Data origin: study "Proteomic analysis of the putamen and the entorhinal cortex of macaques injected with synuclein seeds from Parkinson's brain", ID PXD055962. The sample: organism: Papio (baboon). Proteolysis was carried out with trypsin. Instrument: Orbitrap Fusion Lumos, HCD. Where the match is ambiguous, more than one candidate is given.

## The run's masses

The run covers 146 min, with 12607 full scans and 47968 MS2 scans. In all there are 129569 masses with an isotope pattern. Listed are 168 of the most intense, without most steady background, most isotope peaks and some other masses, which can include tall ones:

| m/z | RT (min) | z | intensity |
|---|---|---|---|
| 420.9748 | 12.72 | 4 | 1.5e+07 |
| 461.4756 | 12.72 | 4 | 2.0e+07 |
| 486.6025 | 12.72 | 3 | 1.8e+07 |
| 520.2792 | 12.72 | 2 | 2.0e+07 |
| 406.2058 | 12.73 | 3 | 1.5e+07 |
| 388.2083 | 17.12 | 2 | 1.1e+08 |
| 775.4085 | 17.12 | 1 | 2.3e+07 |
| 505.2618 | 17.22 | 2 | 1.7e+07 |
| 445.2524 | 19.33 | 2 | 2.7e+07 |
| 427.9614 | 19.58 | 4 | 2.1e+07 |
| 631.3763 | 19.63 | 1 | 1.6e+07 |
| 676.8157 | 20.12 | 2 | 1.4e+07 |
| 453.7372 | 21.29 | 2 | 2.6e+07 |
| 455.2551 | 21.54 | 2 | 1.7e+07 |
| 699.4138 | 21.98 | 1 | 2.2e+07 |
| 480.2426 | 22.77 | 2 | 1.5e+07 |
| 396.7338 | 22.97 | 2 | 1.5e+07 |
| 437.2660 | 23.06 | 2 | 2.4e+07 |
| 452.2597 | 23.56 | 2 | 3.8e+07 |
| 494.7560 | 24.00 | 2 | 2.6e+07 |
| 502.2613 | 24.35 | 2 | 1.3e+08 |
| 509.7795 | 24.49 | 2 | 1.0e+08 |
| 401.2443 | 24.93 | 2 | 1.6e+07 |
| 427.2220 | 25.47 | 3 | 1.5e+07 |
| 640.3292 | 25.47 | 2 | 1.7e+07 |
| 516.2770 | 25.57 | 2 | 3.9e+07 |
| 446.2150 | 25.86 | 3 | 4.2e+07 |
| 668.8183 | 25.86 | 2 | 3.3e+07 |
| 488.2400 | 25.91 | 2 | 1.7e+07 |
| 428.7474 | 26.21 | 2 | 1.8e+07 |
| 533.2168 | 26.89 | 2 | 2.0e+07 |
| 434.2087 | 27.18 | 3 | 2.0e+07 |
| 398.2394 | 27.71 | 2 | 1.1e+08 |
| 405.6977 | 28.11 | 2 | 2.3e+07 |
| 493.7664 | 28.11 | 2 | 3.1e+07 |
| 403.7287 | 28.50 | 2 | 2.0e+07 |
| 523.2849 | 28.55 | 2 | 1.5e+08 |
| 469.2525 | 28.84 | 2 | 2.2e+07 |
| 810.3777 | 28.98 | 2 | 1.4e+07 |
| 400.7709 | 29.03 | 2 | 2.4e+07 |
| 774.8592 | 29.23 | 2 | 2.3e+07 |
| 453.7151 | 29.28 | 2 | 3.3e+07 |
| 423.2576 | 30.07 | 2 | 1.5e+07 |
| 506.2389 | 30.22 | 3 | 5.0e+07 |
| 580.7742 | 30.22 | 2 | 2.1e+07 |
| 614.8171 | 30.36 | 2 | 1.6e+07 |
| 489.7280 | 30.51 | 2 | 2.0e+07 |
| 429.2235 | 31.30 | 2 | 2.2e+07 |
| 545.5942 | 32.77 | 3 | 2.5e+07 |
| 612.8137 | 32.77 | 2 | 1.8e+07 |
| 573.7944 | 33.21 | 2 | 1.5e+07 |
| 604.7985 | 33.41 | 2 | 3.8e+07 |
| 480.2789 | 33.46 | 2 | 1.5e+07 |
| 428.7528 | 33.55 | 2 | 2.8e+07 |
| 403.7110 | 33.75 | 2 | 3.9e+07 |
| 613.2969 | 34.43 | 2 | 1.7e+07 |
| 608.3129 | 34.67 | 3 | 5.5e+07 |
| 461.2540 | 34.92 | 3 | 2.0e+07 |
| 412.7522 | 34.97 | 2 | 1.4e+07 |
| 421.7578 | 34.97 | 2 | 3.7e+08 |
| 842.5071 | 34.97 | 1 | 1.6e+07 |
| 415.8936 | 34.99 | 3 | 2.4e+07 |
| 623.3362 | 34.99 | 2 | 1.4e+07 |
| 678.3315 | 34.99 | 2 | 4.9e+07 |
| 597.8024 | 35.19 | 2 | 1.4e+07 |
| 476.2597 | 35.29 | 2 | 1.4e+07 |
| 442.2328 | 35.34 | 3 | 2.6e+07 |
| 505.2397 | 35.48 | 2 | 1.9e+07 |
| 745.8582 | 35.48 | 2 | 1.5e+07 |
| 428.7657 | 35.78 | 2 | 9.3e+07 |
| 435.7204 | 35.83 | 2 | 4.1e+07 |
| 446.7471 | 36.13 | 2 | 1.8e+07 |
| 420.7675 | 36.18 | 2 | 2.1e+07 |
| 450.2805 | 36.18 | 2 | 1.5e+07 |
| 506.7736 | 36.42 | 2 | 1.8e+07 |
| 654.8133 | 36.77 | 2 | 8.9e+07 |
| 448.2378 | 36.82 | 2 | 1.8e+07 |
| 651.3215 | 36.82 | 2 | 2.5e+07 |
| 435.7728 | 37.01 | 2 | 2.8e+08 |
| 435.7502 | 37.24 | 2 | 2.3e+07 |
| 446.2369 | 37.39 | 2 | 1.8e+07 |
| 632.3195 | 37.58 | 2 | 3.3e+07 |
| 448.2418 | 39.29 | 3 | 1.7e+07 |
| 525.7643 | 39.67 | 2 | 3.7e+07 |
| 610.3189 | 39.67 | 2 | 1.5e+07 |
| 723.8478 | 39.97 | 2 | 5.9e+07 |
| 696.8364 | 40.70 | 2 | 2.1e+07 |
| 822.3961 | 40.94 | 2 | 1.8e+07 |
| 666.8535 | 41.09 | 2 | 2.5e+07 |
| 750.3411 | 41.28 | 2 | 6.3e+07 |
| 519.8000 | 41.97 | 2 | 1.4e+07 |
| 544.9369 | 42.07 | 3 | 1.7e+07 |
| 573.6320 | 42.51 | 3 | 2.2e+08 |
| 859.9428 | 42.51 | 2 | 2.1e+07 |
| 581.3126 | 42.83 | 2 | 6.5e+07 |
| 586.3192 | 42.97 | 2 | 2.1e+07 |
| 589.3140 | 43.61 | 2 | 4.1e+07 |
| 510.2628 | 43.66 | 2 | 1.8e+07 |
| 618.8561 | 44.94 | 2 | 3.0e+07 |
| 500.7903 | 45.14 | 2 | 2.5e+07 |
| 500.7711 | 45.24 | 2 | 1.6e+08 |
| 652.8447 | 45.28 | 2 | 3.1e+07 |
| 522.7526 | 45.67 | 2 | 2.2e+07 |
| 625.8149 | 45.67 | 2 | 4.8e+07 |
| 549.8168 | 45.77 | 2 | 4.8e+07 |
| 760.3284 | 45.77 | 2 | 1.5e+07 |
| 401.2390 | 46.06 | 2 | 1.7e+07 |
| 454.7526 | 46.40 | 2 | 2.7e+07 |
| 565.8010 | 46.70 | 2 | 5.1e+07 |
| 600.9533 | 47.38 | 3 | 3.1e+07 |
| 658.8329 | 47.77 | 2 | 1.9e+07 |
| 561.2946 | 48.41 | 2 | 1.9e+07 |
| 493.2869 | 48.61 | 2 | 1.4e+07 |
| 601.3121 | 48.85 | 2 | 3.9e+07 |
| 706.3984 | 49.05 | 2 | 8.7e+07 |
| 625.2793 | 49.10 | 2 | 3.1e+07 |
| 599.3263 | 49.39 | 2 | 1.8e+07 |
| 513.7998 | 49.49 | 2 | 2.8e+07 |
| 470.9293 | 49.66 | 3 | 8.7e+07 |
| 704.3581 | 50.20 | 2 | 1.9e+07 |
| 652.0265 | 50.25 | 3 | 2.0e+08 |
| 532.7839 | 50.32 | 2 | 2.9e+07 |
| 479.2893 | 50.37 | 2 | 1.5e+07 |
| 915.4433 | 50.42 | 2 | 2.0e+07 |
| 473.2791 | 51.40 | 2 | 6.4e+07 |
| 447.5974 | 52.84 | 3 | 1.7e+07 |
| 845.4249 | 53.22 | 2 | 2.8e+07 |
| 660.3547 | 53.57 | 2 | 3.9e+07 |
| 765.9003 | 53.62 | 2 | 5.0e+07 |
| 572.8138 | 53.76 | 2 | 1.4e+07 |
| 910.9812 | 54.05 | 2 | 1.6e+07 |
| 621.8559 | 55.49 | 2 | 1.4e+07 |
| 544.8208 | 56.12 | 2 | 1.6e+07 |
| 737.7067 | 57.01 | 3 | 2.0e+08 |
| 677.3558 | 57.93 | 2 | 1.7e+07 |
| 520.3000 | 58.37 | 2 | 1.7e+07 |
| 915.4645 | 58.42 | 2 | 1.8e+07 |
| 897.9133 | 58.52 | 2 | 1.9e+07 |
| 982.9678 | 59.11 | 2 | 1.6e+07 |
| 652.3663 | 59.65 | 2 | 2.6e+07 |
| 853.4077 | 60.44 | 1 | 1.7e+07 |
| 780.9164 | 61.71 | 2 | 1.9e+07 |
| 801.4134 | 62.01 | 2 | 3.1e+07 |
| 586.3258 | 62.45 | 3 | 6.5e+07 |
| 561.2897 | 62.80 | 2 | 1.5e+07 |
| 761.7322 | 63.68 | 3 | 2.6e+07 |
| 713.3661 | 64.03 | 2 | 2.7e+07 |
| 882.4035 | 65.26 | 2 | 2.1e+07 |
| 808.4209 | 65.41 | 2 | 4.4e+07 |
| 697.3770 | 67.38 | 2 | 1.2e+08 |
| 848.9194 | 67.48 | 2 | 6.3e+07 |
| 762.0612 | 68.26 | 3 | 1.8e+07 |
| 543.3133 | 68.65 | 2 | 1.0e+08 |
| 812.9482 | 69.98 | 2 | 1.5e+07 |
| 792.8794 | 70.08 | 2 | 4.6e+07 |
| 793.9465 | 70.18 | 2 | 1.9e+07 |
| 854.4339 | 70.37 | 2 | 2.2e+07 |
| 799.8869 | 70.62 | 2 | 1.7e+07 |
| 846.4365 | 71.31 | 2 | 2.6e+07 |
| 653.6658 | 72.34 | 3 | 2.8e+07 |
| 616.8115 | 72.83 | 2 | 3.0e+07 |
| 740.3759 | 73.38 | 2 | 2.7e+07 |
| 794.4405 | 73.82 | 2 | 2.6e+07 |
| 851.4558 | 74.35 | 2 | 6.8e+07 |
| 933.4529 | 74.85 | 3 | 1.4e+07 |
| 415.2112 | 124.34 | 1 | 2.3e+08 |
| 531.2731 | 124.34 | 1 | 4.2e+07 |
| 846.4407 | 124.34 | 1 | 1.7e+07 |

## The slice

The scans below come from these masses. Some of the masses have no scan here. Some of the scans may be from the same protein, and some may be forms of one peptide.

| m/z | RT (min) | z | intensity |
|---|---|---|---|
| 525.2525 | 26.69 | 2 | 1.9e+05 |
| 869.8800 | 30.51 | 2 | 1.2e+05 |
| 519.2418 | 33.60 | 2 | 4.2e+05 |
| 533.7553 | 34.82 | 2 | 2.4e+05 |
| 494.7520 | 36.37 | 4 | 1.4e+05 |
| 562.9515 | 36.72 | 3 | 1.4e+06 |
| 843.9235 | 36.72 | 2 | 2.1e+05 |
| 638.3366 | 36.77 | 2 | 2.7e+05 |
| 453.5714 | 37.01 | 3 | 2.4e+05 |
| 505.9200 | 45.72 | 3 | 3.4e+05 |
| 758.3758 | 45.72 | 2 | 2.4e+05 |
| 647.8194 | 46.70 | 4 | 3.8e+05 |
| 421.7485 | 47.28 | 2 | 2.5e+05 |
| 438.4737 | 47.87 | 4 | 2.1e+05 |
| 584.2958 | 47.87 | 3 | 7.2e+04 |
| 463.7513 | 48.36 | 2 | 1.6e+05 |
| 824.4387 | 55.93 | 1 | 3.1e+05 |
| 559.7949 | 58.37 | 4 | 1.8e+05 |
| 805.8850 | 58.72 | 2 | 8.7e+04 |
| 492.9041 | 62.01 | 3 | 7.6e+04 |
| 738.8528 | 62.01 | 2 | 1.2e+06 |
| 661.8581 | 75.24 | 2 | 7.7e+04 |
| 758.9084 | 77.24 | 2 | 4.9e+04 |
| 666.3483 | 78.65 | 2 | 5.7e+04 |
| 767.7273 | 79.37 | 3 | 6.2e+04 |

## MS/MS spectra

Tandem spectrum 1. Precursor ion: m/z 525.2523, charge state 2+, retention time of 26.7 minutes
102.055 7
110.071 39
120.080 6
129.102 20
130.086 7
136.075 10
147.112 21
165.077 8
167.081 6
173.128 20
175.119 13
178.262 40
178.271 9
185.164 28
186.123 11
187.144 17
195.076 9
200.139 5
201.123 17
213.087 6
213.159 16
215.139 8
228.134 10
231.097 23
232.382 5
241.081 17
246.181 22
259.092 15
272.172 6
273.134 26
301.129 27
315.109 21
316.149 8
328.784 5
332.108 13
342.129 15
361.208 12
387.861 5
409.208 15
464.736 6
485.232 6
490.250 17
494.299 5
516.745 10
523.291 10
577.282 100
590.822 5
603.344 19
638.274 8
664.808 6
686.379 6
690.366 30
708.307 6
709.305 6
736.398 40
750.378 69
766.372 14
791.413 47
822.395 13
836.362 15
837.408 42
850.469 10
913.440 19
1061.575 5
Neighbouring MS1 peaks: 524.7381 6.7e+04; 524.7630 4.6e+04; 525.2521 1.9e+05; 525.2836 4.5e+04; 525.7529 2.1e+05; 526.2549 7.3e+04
Likeliest peptide: EETLSEDVK, probability 0.99
Source protein: Ankyrin 2 (ANK2, A0A2I3MZ30, Papio anubis)
Marked peaks: 102.055 a1, 129.102 y1-H2O, 130.086 y1-NH3, 147.112 y1, 231.097 a2, 241.081 b2-H2O, 246.181 y2, 259.092 b2, 332.108 internal SED, 342.129 b3-H2O, 361.208 y3, 490.250 y4, 516.745 p-NH3(2+), 577.282 y5, 690.366 y6, 791.413 y7

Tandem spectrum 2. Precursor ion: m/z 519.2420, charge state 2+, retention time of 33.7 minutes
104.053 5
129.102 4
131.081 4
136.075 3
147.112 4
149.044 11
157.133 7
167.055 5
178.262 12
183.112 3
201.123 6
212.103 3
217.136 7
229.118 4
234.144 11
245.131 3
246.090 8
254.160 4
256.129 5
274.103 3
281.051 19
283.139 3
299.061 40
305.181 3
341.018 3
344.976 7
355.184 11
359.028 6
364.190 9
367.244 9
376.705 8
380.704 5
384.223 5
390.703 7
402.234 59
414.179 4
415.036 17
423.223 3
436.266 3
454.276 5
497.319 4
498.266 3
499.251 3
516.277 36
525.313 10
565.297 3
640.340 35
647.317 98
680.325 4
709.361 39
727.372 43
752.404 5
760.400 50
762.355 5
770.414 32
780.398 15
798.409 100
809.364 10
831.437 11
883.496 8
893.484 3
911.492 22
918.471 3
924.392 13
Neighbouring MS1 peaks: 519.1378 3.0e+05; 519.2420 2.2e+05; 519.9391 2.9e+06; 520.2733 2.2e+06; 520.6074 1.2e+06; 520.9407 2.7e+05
Likeliest peptide: LDEDAAFEK, probability 0.90
Source protein: Ankyrin 2 (ANK2, A0A2I3MZ30, Papio anubis)
Marked peaks: 129.102 y1-H2O, 147.112 y1, 201.123 a2, 229.118 b2, 423.223 y3, 565.297 y5, 680.325 y6, 809.364 y7, 924.392 y8
Probable co-eluting peptide: RPISADSAIMNPASK (3+, m/z 519.94): 234.144 y2, 254.160 b2, 305.181 y3, 367.244 b3, 402.234 y4, 454.276 b4, 516.277 y5, 525.313 b5, 640.340 b6, 647.317 y6, 727.372 b7, 760.400 y7, 798.409 b8, 831.437 y8, 911.492 b9, 918.471 y9

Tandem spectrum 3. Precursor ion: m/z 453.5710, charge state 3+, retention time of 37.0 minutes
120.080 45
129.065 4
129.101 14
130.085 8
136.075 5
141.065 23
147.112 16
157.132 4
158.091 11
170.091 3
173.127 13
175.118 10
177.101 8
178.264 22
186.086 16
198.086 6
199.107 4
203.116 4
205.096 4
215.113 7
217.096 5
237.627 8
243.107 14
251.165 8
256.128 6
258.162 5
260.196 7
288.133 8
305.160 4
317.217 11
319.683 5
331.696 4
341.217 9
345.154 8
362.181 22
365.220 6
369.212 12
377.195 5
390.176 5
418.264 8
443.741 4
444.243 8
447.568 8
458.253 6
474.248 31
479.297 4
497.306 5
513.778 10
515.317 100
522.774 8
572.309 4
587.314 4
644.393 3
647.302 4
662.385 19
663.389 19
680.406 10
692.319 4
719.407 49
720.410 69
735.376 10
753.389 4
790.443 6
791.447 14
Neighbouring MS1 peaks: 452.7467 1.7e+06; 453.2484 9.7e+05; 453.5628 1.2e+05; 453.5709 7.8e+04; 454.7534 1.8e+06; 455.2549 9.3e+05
Likeliest peptide: NAFGSTHAEALLK, probability 0.65
Source protein: Neurobeachin (NBEA, A0A8I5R649, Papio anubis), if the peptide is right
Marked peaks: 120.080 imm F, 129.101 y1-H2O, 130.085 y1-NH3, 147.112 y1, 158.091 a2, 186.086 b2, 260.196 y2, 305.160 a3, 362.181 a4, 390.176 b4, 447.568 p-H2O(3+), 513.778 y10(2+), 587.314 y11(2+), 644.393 y6
Probable co-eluting peptide: GGAGFPTGLK (2+, m/z 452.75): 243.107 b4, 317.217 y3, 418.264 y4, 515.317 y5, 662.385 y6, 719.407 y7, 790.443 y8

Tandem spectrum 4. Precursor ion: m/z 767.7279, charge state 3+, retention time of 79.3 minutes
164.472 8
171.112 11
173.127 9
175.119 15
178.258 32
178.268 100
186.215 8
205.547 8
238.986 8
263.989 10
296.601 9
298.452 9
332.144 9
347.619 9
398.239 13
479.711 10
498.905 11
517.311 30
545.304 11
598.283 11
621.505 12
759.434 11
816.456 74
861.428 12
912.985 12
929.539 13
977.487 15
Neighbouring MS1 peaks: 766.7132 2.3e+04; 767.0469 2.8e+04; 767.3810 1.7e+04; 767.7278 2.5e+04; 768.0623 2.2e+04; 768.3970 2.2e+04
Likeliest peptide: VGIGAFPTEQENEIGELLQTR, probability 0.90
Source protein: Adenylosuccinate synthetase isozyme 2 (ADSS, A0A096N1Q4, Papio anubis)
Marked peaks: 175.119 y1, 398.239 b5, 517.311 y4, 545.304 b6, 759.434 y6, 816.456 y7, 929.539 y8

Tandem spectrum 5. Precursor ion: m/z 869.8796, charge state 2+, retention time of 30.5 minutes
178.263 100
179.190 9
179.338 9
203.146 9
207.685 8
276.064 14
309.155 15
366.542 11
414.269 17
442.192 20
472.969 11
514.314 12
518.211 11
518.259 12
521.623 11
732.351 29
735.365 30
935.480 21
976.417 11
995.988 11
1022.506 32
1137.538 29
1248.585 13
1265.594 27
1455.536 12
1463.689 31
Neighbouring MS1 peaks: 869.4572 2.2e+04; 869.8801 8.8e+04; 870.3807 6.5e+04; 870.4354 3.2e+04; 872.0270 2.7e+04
Likeliest peptide: DC(+57.02)PTQDSSITTQTER, probability 0.90
Source protein: Ankyrin 2 (ANK2, A0A2I3MZ30, Papio anubis)
Marked peaks: 276.064 b2, 442.192 internal PTQD, 732.351 y13(2+), 735.365 y6, 935.480 y8, 1022.506 y9, 1137.538 y10, 1248.585 y11-NH3, 1265.594 y11, 1463.689 y13

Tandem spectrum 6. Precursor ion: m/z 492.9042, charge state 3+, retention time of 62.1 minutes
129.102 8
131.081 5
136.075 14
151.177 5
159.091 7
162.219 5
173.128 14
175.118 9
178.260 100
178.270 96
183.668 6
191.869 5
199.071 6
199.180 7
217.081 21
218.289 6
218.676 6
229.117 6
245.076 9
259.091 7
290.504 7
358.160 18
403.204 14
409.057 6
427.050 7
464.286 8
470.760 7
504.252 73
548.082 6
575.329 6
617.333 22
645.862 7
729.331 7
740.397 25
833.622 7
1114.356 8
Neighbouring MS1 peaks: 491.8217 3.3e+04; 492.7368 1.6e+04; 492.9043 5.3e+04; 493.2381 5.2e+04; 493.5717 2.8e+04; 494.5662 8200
Likeliest peptide: LDELEEMLTNNR, probability 0.99
Source protein: NADH dehydrogenase [ubiquinone] iron-sulfur protein 2, mitochondrial (NDUFS2, A0A096NQK6, Papio anubis)
Marked peaks: 175.118 y1, 229.117 b2, 358.160 b3, 403.204 y3, 504.252 y4, 617.333 y5, 729.331 b6

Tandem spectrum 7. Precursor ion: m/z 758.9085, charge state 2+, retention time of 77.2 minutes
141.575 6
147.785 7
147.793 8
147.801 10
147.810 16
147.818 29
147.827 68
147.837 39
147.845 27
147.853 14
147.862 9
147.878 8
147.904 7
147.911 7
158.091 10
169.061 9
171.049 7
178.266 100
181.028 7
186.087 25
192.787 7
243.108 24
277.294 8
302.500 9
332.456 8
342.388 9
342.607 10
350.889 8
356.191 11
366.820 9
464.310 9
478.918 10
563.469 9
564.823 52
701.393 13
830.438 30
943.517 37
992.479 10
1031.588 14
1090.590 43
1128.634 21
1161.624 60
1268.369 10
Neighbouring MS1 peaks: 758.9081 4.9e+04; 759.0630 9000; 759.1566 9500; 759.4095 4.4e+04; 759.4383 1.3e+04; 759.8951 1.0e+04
Likeliest peptide: NAGLAFIELINEGR, probability 0.99
Source protein: Neurobeachin (NBEA, A0A8I5R649, Papio anubis)
Marked peaks: 158.091 a2, 169.061 b2-NH3, 186.087 b2, 243.108 b3, 356.191 b4, 701.393 y6, 830.438 y7, 943.517 y8, 1090.590 y9, 1161.624 y10

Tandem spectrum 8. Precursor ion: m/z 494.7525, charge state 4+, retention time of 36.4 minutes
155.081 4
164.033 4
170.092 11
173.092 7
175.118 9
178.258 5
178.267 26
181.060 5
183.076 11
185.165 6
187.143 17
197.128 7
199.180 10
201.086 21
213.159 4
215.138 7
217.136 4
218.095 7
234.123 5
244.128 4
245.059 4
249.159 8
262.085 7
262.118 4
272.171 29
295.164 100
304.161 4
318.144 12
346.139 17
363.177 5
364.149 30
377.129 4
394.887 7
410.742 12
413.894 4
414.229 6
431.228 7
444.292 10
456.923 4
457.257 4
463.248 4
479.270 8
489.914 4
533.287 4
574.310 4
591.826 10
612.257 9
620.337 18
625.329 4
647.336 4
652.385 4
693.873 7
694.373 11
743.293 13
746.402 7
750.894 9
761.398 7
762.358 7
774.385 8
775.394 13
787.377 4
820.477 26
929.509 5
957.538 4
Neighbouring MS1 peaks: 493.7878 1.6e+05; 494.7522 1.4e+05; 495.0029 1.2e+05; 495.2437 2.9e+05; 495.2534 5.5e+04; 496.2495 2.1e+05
Likeliest peptide: NM(+15.99)TLNFGPQHPAAHGVLR, probability 0.99
Source protein: NADH dehydrogenase [ubiquinone] iron-sulfur protein 2, mitochondrial (NDUFS2, A0A096NQK6, Papio anubis)
Marked peaks: 175.118 y1, 245.059 b2-NH3, 262.085 b2, 363.177 internal PQH, 394.887 y11(3+), 410.742 y8(2+), 413.894 y12(3+), 414.229 y12(3+) isotope, 444.292 y4, 479.270 y9(2+), 591.826 y11(2+), 620.337 y12(2+), 652.385 y6, 693.873 y13(2+), 694.373 y13(2+) isotope, 750.894 y14(2+), 820.477 y8, 957.538 y9

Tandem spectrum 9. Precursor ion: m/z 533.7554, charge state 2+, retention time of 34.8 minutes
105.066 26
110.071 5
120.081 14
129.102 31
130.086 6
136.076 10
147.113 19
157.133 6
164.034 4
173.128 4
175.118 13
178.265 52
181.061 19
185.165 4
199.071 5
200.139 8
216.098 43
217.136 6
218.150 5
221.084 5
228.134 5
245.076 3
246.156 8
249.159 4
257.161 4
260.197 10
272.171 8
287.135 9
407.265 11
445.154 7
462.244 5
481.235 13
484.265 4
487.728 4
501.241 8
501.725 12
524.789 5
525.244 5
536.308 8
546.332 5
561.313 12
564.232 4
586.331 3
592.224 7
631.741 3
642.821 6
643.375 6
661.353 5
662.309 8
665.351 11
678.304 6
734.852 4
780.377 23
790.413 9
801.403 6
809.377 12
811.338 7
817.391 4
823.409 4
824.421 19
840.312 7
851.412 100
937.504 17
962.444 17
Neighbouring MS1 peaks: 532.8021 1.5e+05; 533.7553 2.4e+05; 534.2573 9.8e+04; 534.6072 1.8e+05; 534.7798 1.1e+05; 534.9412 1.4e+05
Likeliest peptide: SQADEEFLK, probability 0.99
Source protein: NADH:ubiquinone oxidoreductase subunit V3 (NDUFV3, A0A096NIR7, Papio anubis)
Marked peaks: 120.081 imm F, 129.102 y1-H2O, 130.086 y1-NH3, 147.113 y1, 199.071 b2-NH3, 216.098 b2, 245.076 internal DE, 260.197 y2, 287.135 b3, 407.265 y3, 445.154 internal ADEE, 481.235 y8-H2O(2+), 525.244 p-NH3(2+), 536.308 y4, 665.351 y5, 780.377 y6, 851.412 y7, 962.444 y8-NH3

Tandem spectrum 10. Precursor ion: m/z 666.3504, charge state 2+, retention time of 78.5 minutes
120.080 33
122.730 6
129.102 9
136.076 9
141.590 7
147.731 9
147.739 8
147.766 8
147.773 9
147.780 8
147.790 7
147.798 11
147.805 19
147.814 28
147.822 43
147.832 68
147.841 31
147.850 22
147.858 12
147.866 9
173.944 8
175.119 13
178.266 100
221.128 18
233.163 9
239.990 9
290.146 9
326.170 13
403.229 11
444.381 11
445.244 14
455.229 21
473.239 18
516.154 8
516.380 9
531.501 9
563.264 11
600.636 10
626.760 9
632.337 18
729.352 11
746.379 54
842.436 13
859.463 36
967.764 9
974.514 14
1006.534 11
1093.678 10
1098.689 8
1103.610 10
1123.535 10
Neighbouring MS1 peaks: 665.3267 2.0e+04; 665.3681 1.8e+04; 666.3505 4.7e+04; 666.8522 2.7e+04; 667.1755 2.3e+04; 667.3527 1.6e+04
Likeliest peptide: (-17.03)-QITFLNTQIDR, probability 0.99
Source protein: Regulator of G protein signaling 6 (RGS6, A0A2I3LTQ5, Papio anubis)
Marked peaks: 120.080 imm F, 175.119 y1, 290.146 y2, 326.170 b3, 403.229 y3, 445.244 a4, 455.229 b4-H2O, 473.239 b4, 632.337 y5, 729.352 y6-NH3, 746.379 y6, 842.436 y7-NH3, 859.463 y7, 1006.534 y8

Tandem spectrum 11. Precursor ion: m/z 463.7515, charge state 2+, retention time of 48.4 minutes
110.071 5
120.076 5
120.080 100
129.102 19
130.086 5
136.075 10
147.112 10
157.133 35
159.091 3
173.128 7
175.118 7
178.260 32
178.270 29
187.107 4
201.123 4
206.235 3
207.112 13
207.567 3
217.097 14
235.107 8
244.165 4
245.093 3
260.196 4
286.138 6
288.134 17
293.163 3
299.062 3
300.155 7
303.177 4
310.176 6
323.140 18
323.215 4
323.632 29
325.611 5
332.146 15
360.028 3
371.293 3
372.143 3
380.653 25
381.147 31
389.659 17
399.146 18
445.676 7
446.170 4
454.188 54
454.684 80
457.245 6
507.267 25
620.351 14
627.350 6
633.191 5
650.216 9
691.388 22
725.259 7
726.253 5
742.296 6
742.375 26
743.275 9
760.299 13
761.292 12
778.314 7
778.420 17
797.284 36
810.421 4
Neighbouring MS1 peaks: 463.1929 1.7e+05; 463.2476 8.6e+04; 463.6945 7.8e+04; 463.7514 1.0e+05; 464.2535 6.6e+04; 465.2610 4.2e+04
Likeliest peptide: ALDVAFYK, probability 0.99
Source protein: RNA-binding protein RO60 (RO60, A0A096N4D7, Papio anubis)
Marked peaks: 120.080 imm F, 129.102 y1-H2O, 130.086 y1-NH3, 136.075 imm Y, 147.112 y1, 157.133 a2, 286.138 internal DVA, 300.155 b3, 310.176 y2, 457.245 y3, 627.350 y5, 742.375 y6

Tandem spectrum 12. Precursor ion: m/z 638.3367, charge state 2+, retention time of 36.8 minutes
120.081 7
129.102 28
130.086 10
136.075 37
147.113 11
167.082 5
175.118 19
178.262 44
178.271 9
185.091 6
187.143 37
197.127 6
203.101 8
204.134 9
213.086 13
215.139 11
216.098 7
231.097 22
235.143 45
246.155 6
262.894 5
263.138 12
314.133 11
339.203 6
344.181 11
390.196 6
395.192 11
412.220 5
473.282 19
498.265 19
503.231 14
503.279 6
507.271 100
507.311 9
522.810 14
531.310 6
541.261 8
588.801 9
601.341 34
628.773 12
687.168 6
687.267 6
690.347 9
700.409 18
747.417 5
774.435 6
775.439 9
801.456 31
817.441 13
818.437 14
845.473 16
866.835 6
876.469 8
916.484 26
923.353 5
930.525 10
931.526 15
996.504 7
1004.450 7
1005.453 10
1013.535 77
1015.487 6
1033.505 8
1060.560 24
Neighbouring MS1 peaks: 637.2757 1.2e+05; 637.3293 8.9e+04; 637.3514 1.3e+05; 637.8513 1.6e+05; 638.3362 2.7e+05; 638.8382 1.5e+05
Likeliest peptide: VYPDTVQGQLR, probability 0.99
Source protein: Neurofascin (NFASC, A0A2I3N0V9, Papio anubis)
Marked peaks: 136.075 imm Y, 175.118 y1, 185.091 internal PD-CO, 213.086 internal PD, 235.143 a2, 263.138 b2, 314.133 internal PDT, 473.282 y4, 498.265 y9-H2O(2+), 507.271 y9(2+), 541.261 internal PDTVQ, 588.801 y10(2+), 601.341 y5, 700.409 y6, 801.456 y7, 916.484 y8, 996.504 y9-NH3, 1013.535 y9

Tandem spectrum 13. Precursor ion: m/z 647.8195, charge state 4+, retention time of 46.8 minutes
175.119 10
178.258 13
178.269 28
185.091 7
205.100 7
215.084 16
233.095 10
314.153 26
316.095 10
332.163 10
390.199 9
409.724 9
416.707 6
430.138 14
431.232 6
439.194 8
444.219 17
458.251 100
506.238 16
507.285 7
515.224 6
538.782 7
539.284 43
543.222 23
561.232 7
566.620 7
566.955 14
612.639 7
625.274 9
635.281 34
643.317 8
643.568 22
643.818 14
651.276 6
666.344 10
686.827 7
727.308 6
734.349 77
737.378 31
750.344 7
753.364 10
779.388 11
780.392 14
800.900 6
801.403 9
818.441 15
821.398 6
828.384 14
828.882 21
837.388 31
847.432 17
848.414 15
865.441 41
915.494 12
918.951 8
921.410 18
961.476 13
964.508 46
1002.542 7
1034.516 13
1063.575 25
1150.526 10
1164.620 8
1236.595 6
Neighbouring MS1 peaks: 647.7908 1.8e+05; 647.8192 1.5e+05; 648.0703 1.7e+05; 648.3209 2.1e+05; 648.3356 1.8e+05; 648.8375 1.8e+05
Likeliest peptide: ETAHWKPPPWNDVDPPKDTMVK, probability 0.90
Source protein: NADH dehydrogenase [ubiquinone] iron-sulfur protein 2, mitochondrial (NDUFS2, A0A096NQK6, Papio anubis)
Marked peaks: 314.153 internal TMV-H2O, 332.163 internal TMV, 409.724 y7(2+), 416.707 b7-H2O(2+), 439.194 b4, 458.251 y8(2+), 515.224 internal WNDV, 539.284 internal PPKDT, 612.639 y16(3+), 625.274 b5, 643.317 p-H2O(4+), 643.568 p-NH3(4+), 643.818 p-NH3(4+) isotope, 727.308 internal PWNDVD, 753.364 b6, 818.441 y7, 821.398 y14(2+), 828.384 b14-H2O(2+), 828.882 b14-NH3(2+), 837.388 b14(2+), 915.494 y8
Probable co-eluting peptide: EGM(+15.99)NIVEAMER (2+, m/z 647.79): 175.119 y1, 506.238 y4, 561.232 b5, 635.281 y5, 734.349 y6, 847.432 y7, 961.476 y8

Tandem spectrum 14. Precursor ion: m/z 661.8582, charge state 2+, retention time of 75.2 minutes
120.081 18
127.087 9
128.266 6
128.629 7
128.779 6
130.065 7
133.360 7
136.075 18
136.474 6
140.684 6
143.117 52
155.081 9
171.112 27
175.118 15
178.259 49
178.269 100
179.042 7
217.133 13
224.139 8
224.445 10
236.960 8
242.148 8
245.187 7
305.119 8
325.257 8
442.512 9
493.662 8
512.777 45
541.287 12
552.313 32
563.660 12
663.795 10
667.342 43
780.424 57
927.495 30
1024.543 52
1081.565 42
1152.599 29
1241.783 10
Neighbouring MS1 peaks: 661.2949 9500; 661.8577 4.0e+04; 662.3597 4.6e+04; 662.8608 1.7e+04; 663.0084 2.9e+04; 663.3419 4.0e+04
Likeliest peptide: GLAGPFLDYLTR, probability 0.99
Source protein: RAS protein activator like 1 (RASAL1, A0A096NEB0, Papio anubis)
Marked peaks: 120.081 imm F, 127.087 internal GP-CO, 136.075 imm Y, 143.117 a2, 155.081 internal GP, 171.112 b2, 175.118 y1, 224.139 b3-H2O, 242.148 b3, 512.777 y8(2+), 541.287 y9(2+), 552.313 y4, 667.342 y5, 780.424 y6, 927.495 y7, 1024.543 y8, 1081.565 y9, 1152.599 y10

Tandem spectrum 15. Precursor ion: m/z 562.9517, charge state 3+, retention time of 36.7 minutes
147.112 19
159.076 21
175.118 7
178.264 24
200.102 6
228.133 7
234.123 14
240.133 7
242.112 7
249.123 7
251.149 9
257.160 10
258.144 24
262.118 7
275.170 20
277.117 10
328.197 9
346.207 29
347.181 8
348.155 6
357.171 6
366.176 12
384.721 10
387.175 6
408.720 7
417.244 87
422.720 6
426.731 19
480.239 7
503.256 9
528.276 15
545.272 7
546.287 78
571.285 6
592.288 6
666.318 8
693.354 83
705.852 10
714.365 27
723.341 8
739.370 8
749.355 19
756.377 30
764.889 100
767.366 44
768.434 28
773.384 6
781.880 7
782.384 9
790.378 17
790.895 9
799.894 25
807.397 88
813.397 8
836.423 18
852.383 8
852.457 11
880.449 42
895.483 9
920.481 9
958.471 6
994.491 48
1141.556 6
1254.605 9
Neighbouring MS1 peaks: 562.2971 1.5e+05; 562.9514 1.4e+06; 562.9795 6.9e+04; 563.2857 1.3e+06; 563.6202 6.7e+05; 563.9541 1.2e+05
Likeliest peptide: ASTSRYTLNFEAAQK, probability 0.99
Source protein: Versican core protein (VCAN, A0A2I3M813, Papio anubis)
Marked peaks: 147.112 y1, 159.076 b2, 200.102 internal AQ, 228.133 internal LN, 234.123 internal NF-CO, 242.112 b3-H2O, 249.123 internal FE-CO, 257.160 y2-H2O, 258.144 y2-NH3, 262.118 internal NF, 275.170 y2, 277.117 internal FE, 328.197 y3-H2O, 346.207 y3, 347.181 y6(2+), 348.155 internal FEA, 417.244 y4, 503.256 b5, 528.276 y5-H2O, 546.287 y5, 571.285 b10(2+), 666.318 b6, 693.354 y6, 705.852 y12-NH3(2+), 714.365 y12(2+), 739.370 a7, 749.355 b7-H2O, 756.377 y13-NH3(2+), 764.889 y13(2+), 767.366 b7, 790.378 y7-NH3, 799.894 y14-NH3(2+), 807.397 y7, 852.457 a8, 880.449 b8, 920.481 y8, 994.491 b9, 1141.556 b10

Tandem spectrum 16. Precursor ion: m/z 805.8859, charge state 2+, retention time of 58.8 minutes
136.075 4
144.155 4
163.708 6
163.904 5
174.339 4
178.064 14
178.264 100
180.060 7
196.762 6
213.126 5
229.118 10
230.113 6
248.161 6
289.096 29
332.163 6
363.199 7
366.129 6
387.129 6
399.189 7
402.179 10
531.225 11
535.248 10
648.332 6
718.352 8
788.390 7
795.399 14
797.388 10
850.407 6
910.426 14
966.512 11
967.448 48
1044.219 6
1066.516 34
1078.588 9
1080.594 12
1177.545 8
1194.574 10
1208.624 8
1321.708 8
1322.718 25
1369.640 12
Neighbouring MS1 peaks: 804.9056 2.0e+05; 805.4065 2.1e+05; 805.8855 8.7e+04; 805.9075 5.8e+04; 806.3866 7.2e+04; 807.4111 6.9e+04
Likeliest peptide: LDSTQVGDFLGDSTR, probability 0.99
Source protein: ARF guanine nucleotide exchange factor 2 (ARFGEF2, A0A2I3MGI6, Papio anubis)
Marked peaks: 229.118 b2, 363.199 y3, 399.189 b4-H2O, 535.248 y5, 648.332 y6, 795.399 y7, 910.426 y8, 967.448 y9, 1066.516 y10, 1177.545 y11-NH3, 1194.574 y11

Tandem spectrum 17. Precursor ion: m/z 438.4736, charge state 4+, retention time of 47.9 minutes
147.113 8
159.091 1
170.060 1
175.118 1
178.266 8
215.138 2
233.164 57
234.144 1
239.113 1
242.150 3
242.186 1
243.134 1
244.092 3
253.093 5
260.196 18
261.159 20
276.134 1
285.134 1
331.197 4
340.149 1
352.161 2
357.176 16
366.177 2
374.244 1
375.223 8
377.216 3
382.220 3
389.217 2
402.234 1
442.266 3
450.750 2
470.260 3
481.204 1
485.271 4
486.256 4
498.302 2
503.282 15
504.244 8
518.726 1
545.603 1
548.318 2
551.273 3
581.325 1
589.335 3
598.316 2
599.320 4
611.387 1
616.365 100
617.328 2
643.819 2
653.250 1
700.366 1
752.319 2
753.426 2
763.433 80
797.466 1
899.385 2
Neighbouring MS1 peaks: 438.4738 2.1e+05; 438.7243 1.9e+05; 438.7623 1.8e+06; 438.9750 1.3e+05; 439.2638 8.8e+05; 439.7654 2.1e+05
Likeliest peptide: VDHLDGDVFHLTAPSK, probability 0.99
Source protein: Versican core protein (VCAN, A0A2I3M813, Papio anubis)
Marked peaks: 147.113 y1, 234.144 y2, 331.197 y3, 352.161 b3, 357.176 internal TAPS, 366.177 internal DHL, 377.216 y7(2+), 402.234 y4, 450.750 y8(2+), 481.204 internal DHLD, 485.271 y5-H2O, 486.256 y5-NH3, 503.282 y5, 551.273 y15(3+), 616.365 y6, 643.819 y12(2+), 700.366 y13(2+), 752.319 b7, 753.426 y7

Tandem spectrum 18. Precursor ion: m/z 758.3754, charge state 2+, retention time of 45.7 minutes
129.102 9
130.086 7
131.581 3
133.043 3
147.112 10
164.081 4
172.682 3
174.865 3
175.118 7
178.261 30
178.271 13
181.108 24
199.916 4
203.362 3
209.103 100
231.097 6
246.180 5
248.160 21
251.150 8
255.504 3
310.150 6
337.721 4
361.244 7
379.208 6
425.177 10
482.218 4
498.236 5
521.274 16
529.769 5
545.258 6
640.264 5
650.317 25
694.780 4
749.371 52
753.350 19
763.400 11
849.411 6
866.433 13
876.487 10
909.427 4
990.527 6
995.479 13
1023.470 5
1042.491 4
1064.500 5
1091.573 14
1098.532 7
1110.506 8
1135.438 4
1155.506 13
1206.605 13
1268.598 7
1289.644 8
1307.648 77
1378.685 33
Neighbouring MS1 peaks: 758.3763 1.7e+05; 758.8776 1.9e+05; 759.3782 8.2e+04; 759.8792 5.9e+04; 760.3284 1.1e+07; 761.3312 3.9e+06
Likeliest peptide: HATDTNLIEC(+57.02)LTK, probability 0.99
Source protein: Ankyrin 2 (ANK2, A0A2I3MZ30, Papio anubis)
Marked peaks: 129.102 y1-H2O, 130.086 y1-NH3, 133.043 imm C(cam), 147.112 y1, 181.108 a2, 209.103 b2, 248.160 y2, 310.150 b3, 361.244 y3, 425.177 b4, 521.274 y4, 640.264 b6, 650.317 y5, 749.371 p-H2O(2+), 753.350 b7, 763.400 y6, 849.411 b8-NH3, 866.433 b8, 876.487 y7, 990.527 y8, 995.479 b9, 1091.573 y9, 1155.506 b10, 1206.605 y10, 1268.598 b11, 1289.644 y11-H2O, 1307.648 y11, 1378.685 y12

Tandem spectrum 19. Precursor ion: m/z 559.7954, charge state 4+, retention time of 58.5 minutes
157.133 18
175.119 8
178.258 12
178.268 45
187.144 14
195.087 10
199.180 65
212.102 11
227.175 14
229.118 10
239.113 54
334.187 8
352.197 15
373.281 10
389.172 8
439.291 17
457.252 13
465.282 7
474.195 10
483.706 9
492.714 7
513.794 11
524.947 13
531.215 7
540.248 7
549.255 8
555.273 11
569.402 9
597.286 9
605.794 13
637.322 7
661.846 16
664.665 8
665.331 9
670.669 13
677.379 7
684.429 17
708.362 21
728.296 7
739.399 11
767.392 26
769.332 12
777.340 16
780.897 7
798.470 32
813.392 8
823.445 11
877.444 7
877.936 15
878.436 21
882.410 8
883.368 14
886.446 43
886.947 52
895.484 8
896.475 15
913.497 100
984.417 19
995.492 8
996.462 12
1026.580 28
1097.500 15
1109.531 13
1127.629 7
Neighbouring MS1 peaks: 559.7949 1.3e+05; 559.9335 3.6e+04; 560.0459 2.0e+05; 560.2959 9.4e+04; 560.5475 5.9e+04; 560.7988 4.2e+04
Likeliest peptide: none found

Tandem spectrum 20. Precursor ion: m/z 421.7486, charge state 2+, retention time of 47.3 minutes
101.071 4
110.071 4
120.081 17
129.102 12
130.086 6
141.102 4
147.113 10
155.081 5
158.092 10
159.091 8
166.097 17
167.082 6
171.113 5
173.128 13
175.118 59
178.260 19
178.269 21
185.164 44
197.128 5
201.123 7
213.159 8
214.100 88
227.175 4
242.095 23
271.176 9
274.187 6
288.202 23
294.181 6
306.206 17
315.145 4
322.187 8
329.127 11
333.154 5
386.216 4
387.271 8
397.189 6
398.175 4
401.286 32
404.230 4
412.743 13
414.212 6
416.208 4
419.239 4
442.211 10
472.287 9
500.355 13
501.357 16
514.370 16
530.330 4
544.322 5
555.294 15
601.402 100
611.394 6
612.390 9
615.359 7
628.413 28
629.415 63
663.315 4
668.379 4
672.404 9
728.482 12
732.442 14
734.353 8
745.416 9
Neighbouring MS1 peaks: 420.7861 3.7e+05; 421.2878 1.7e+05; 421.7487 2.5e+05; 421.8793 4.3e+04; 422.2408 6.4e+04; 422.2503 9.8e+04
Likeliest peptide: AVPC(+71.04)LLR, probability 0.35
Source protein: NADH:ubiquinone oxidoreductase subunit V3 (NDUFV3, A0A096NIR7, Papio anubis), if the peptide is right
Marked peaks: 158.092 y1-NH3, 171.113 b2, 175.118 y1, 271.176 y2-NH3, 288.202 y2, 401.286 y3, 412.743 p-H2O(2+), 442.211 b4, 555.294 b5, 668.379 b6

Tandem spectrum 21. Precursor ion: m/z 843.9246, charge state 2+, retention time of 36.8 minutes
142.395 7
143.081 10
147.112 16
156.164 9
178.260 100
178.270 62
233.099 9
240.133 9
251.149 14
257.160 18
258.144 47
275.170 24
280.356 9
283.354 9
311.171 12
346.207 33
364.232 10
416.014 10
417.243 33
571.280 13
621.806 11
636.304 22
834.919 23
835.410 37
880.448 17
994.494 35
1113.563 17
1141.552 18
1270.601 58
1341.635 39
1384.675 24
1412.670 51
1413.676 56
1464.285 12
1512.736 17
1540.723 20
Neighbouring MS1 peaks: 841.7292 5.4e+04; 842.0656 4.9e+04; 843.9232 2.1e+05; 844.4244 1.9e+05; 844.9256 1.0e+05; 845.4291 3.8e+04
The same neutral mass as scan 15, in a different charge state and at about the same time. Recurring here: scan 15's b8, b9, b10, b10(2+), y1, y2, y3 and y4.
Likeliest peptide: ASTSRYTLNFEAAQK, probability 0.99
Source protein: Versican core protein (VCAN, A0A2I3M813, Papio anubis)
Marked peaks: 143.081 internal AA, 147.112 y1, 257.160 y2-H2O, 258.144 y2-NH3, 275.170 y2, 346.207 y3, 417.243 y4, 571.280 b10(2+), 834.919 p-H2O(2+), 835.410 p-NH3(2+), 880.448 b8, 994.494 b9, 1113.563 a10, 1141.552 b10, 1270.601 b11, 1341.635 b12, 1384.675 a13, 1412.670 b13, 1413.676 b13 isotope, 1512.736 a14, 1540.723 b14

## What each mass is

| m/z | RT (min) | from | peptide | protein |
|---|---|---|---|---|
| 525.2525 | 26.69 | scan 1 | EETLSEDVK | ANK2 |
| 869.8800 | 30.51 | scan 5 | DC(+57.02)PTQDSSITTQTER | ANK2 |
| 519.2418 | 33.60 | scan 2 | LDEDAAFEK | ANK2 |
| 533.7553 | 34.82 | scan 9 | SQADEEFLK | NDUFV3 |
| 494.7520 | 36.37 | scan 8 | NM(+15.99)TLNFGPQHPAAHGVLR | NDUFS2 |
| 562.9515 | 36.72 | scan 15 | ASTSRYTLNFEAAQK | VCAN |
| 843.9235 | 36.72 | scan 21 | ASTSRYTLNFEAAQK | VCAN |
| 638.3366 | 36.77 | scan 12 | VYPDTVQGQLR | NFASC |
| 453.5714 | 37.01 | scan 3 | NAFGSTHAEALLK (uncertain) | NBEA, if the peptide is right |
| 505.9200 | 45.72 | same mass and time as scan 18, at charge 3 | HATDTNLIEC(+57.02)LTK | ANK2 |
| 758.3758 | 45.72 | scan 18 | HATDTNLIEC(+57.02)LTK | ANK2 |
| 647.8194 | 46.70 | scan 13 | ETAHWKPPPWNDVDPPKDTMVK | NDUFS2 |
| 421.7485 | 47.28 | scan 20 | AVPC(+71.04)LLR (only a guess) | NDUFV3, if the peptide is right |
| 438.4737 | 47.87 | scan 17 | VDHLDGDVFHLTAPSK | VCAN |
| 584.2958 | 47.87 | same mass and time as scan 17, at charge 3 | VDHLDGDVFHLTAPSK | VCAN |
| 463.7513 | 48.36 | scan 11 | ALDVAFYK | RO60 |
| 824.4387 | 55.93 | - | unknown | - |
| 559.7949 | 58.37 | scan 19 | unknown | - |
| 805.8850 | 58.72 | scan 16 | LDSTQVGDFLGDSTR | ARFGEF2 |
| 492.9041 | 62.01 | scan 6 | LDELEEMLTNNR | NDUFS2 |
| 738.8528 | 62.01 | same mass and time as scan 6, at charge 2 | LDELEEMLTNNR | NDUFS2 |
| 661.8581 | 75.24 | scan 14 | GLAGPFLDYLTR | RASAL1 |
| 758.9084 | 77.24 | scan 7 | NAGLAFIELINEGR | NBEA |
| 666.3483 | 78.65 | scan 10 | (-17.03)-QITFLNTQIDR | RGS6 |
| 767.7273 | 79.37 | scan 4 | VGIGAFPTEQENEIGELLQTR | ADSS |

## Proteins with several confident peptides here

- Scans 1, 2, 5 and 18: 4 peptides of Ankyrin 2 (ANK2, A0A2I3MZ30, Papio anubis). These scans cover residues 2897-2911, 3148-3156, 3635-3647 and 3870-3878 of its 4144 residues.
- Scans 6, 8 and 13: 3 peptides of NADH dehydrogenase [ubiquinone] iron-sulfur protein 2, mitochondrial (NDUFS2, A0A096NQK6, Papio anubis). These scans cover residues 57-96 and 255-266 of its 463 residues.
- Scans 15, 17 and 21: 2 peptides of Versican core protein (VCAN, A0A2I3M813, Papio anubis). These scans cover residues 156-170 and 245-260 of its 3393 residues.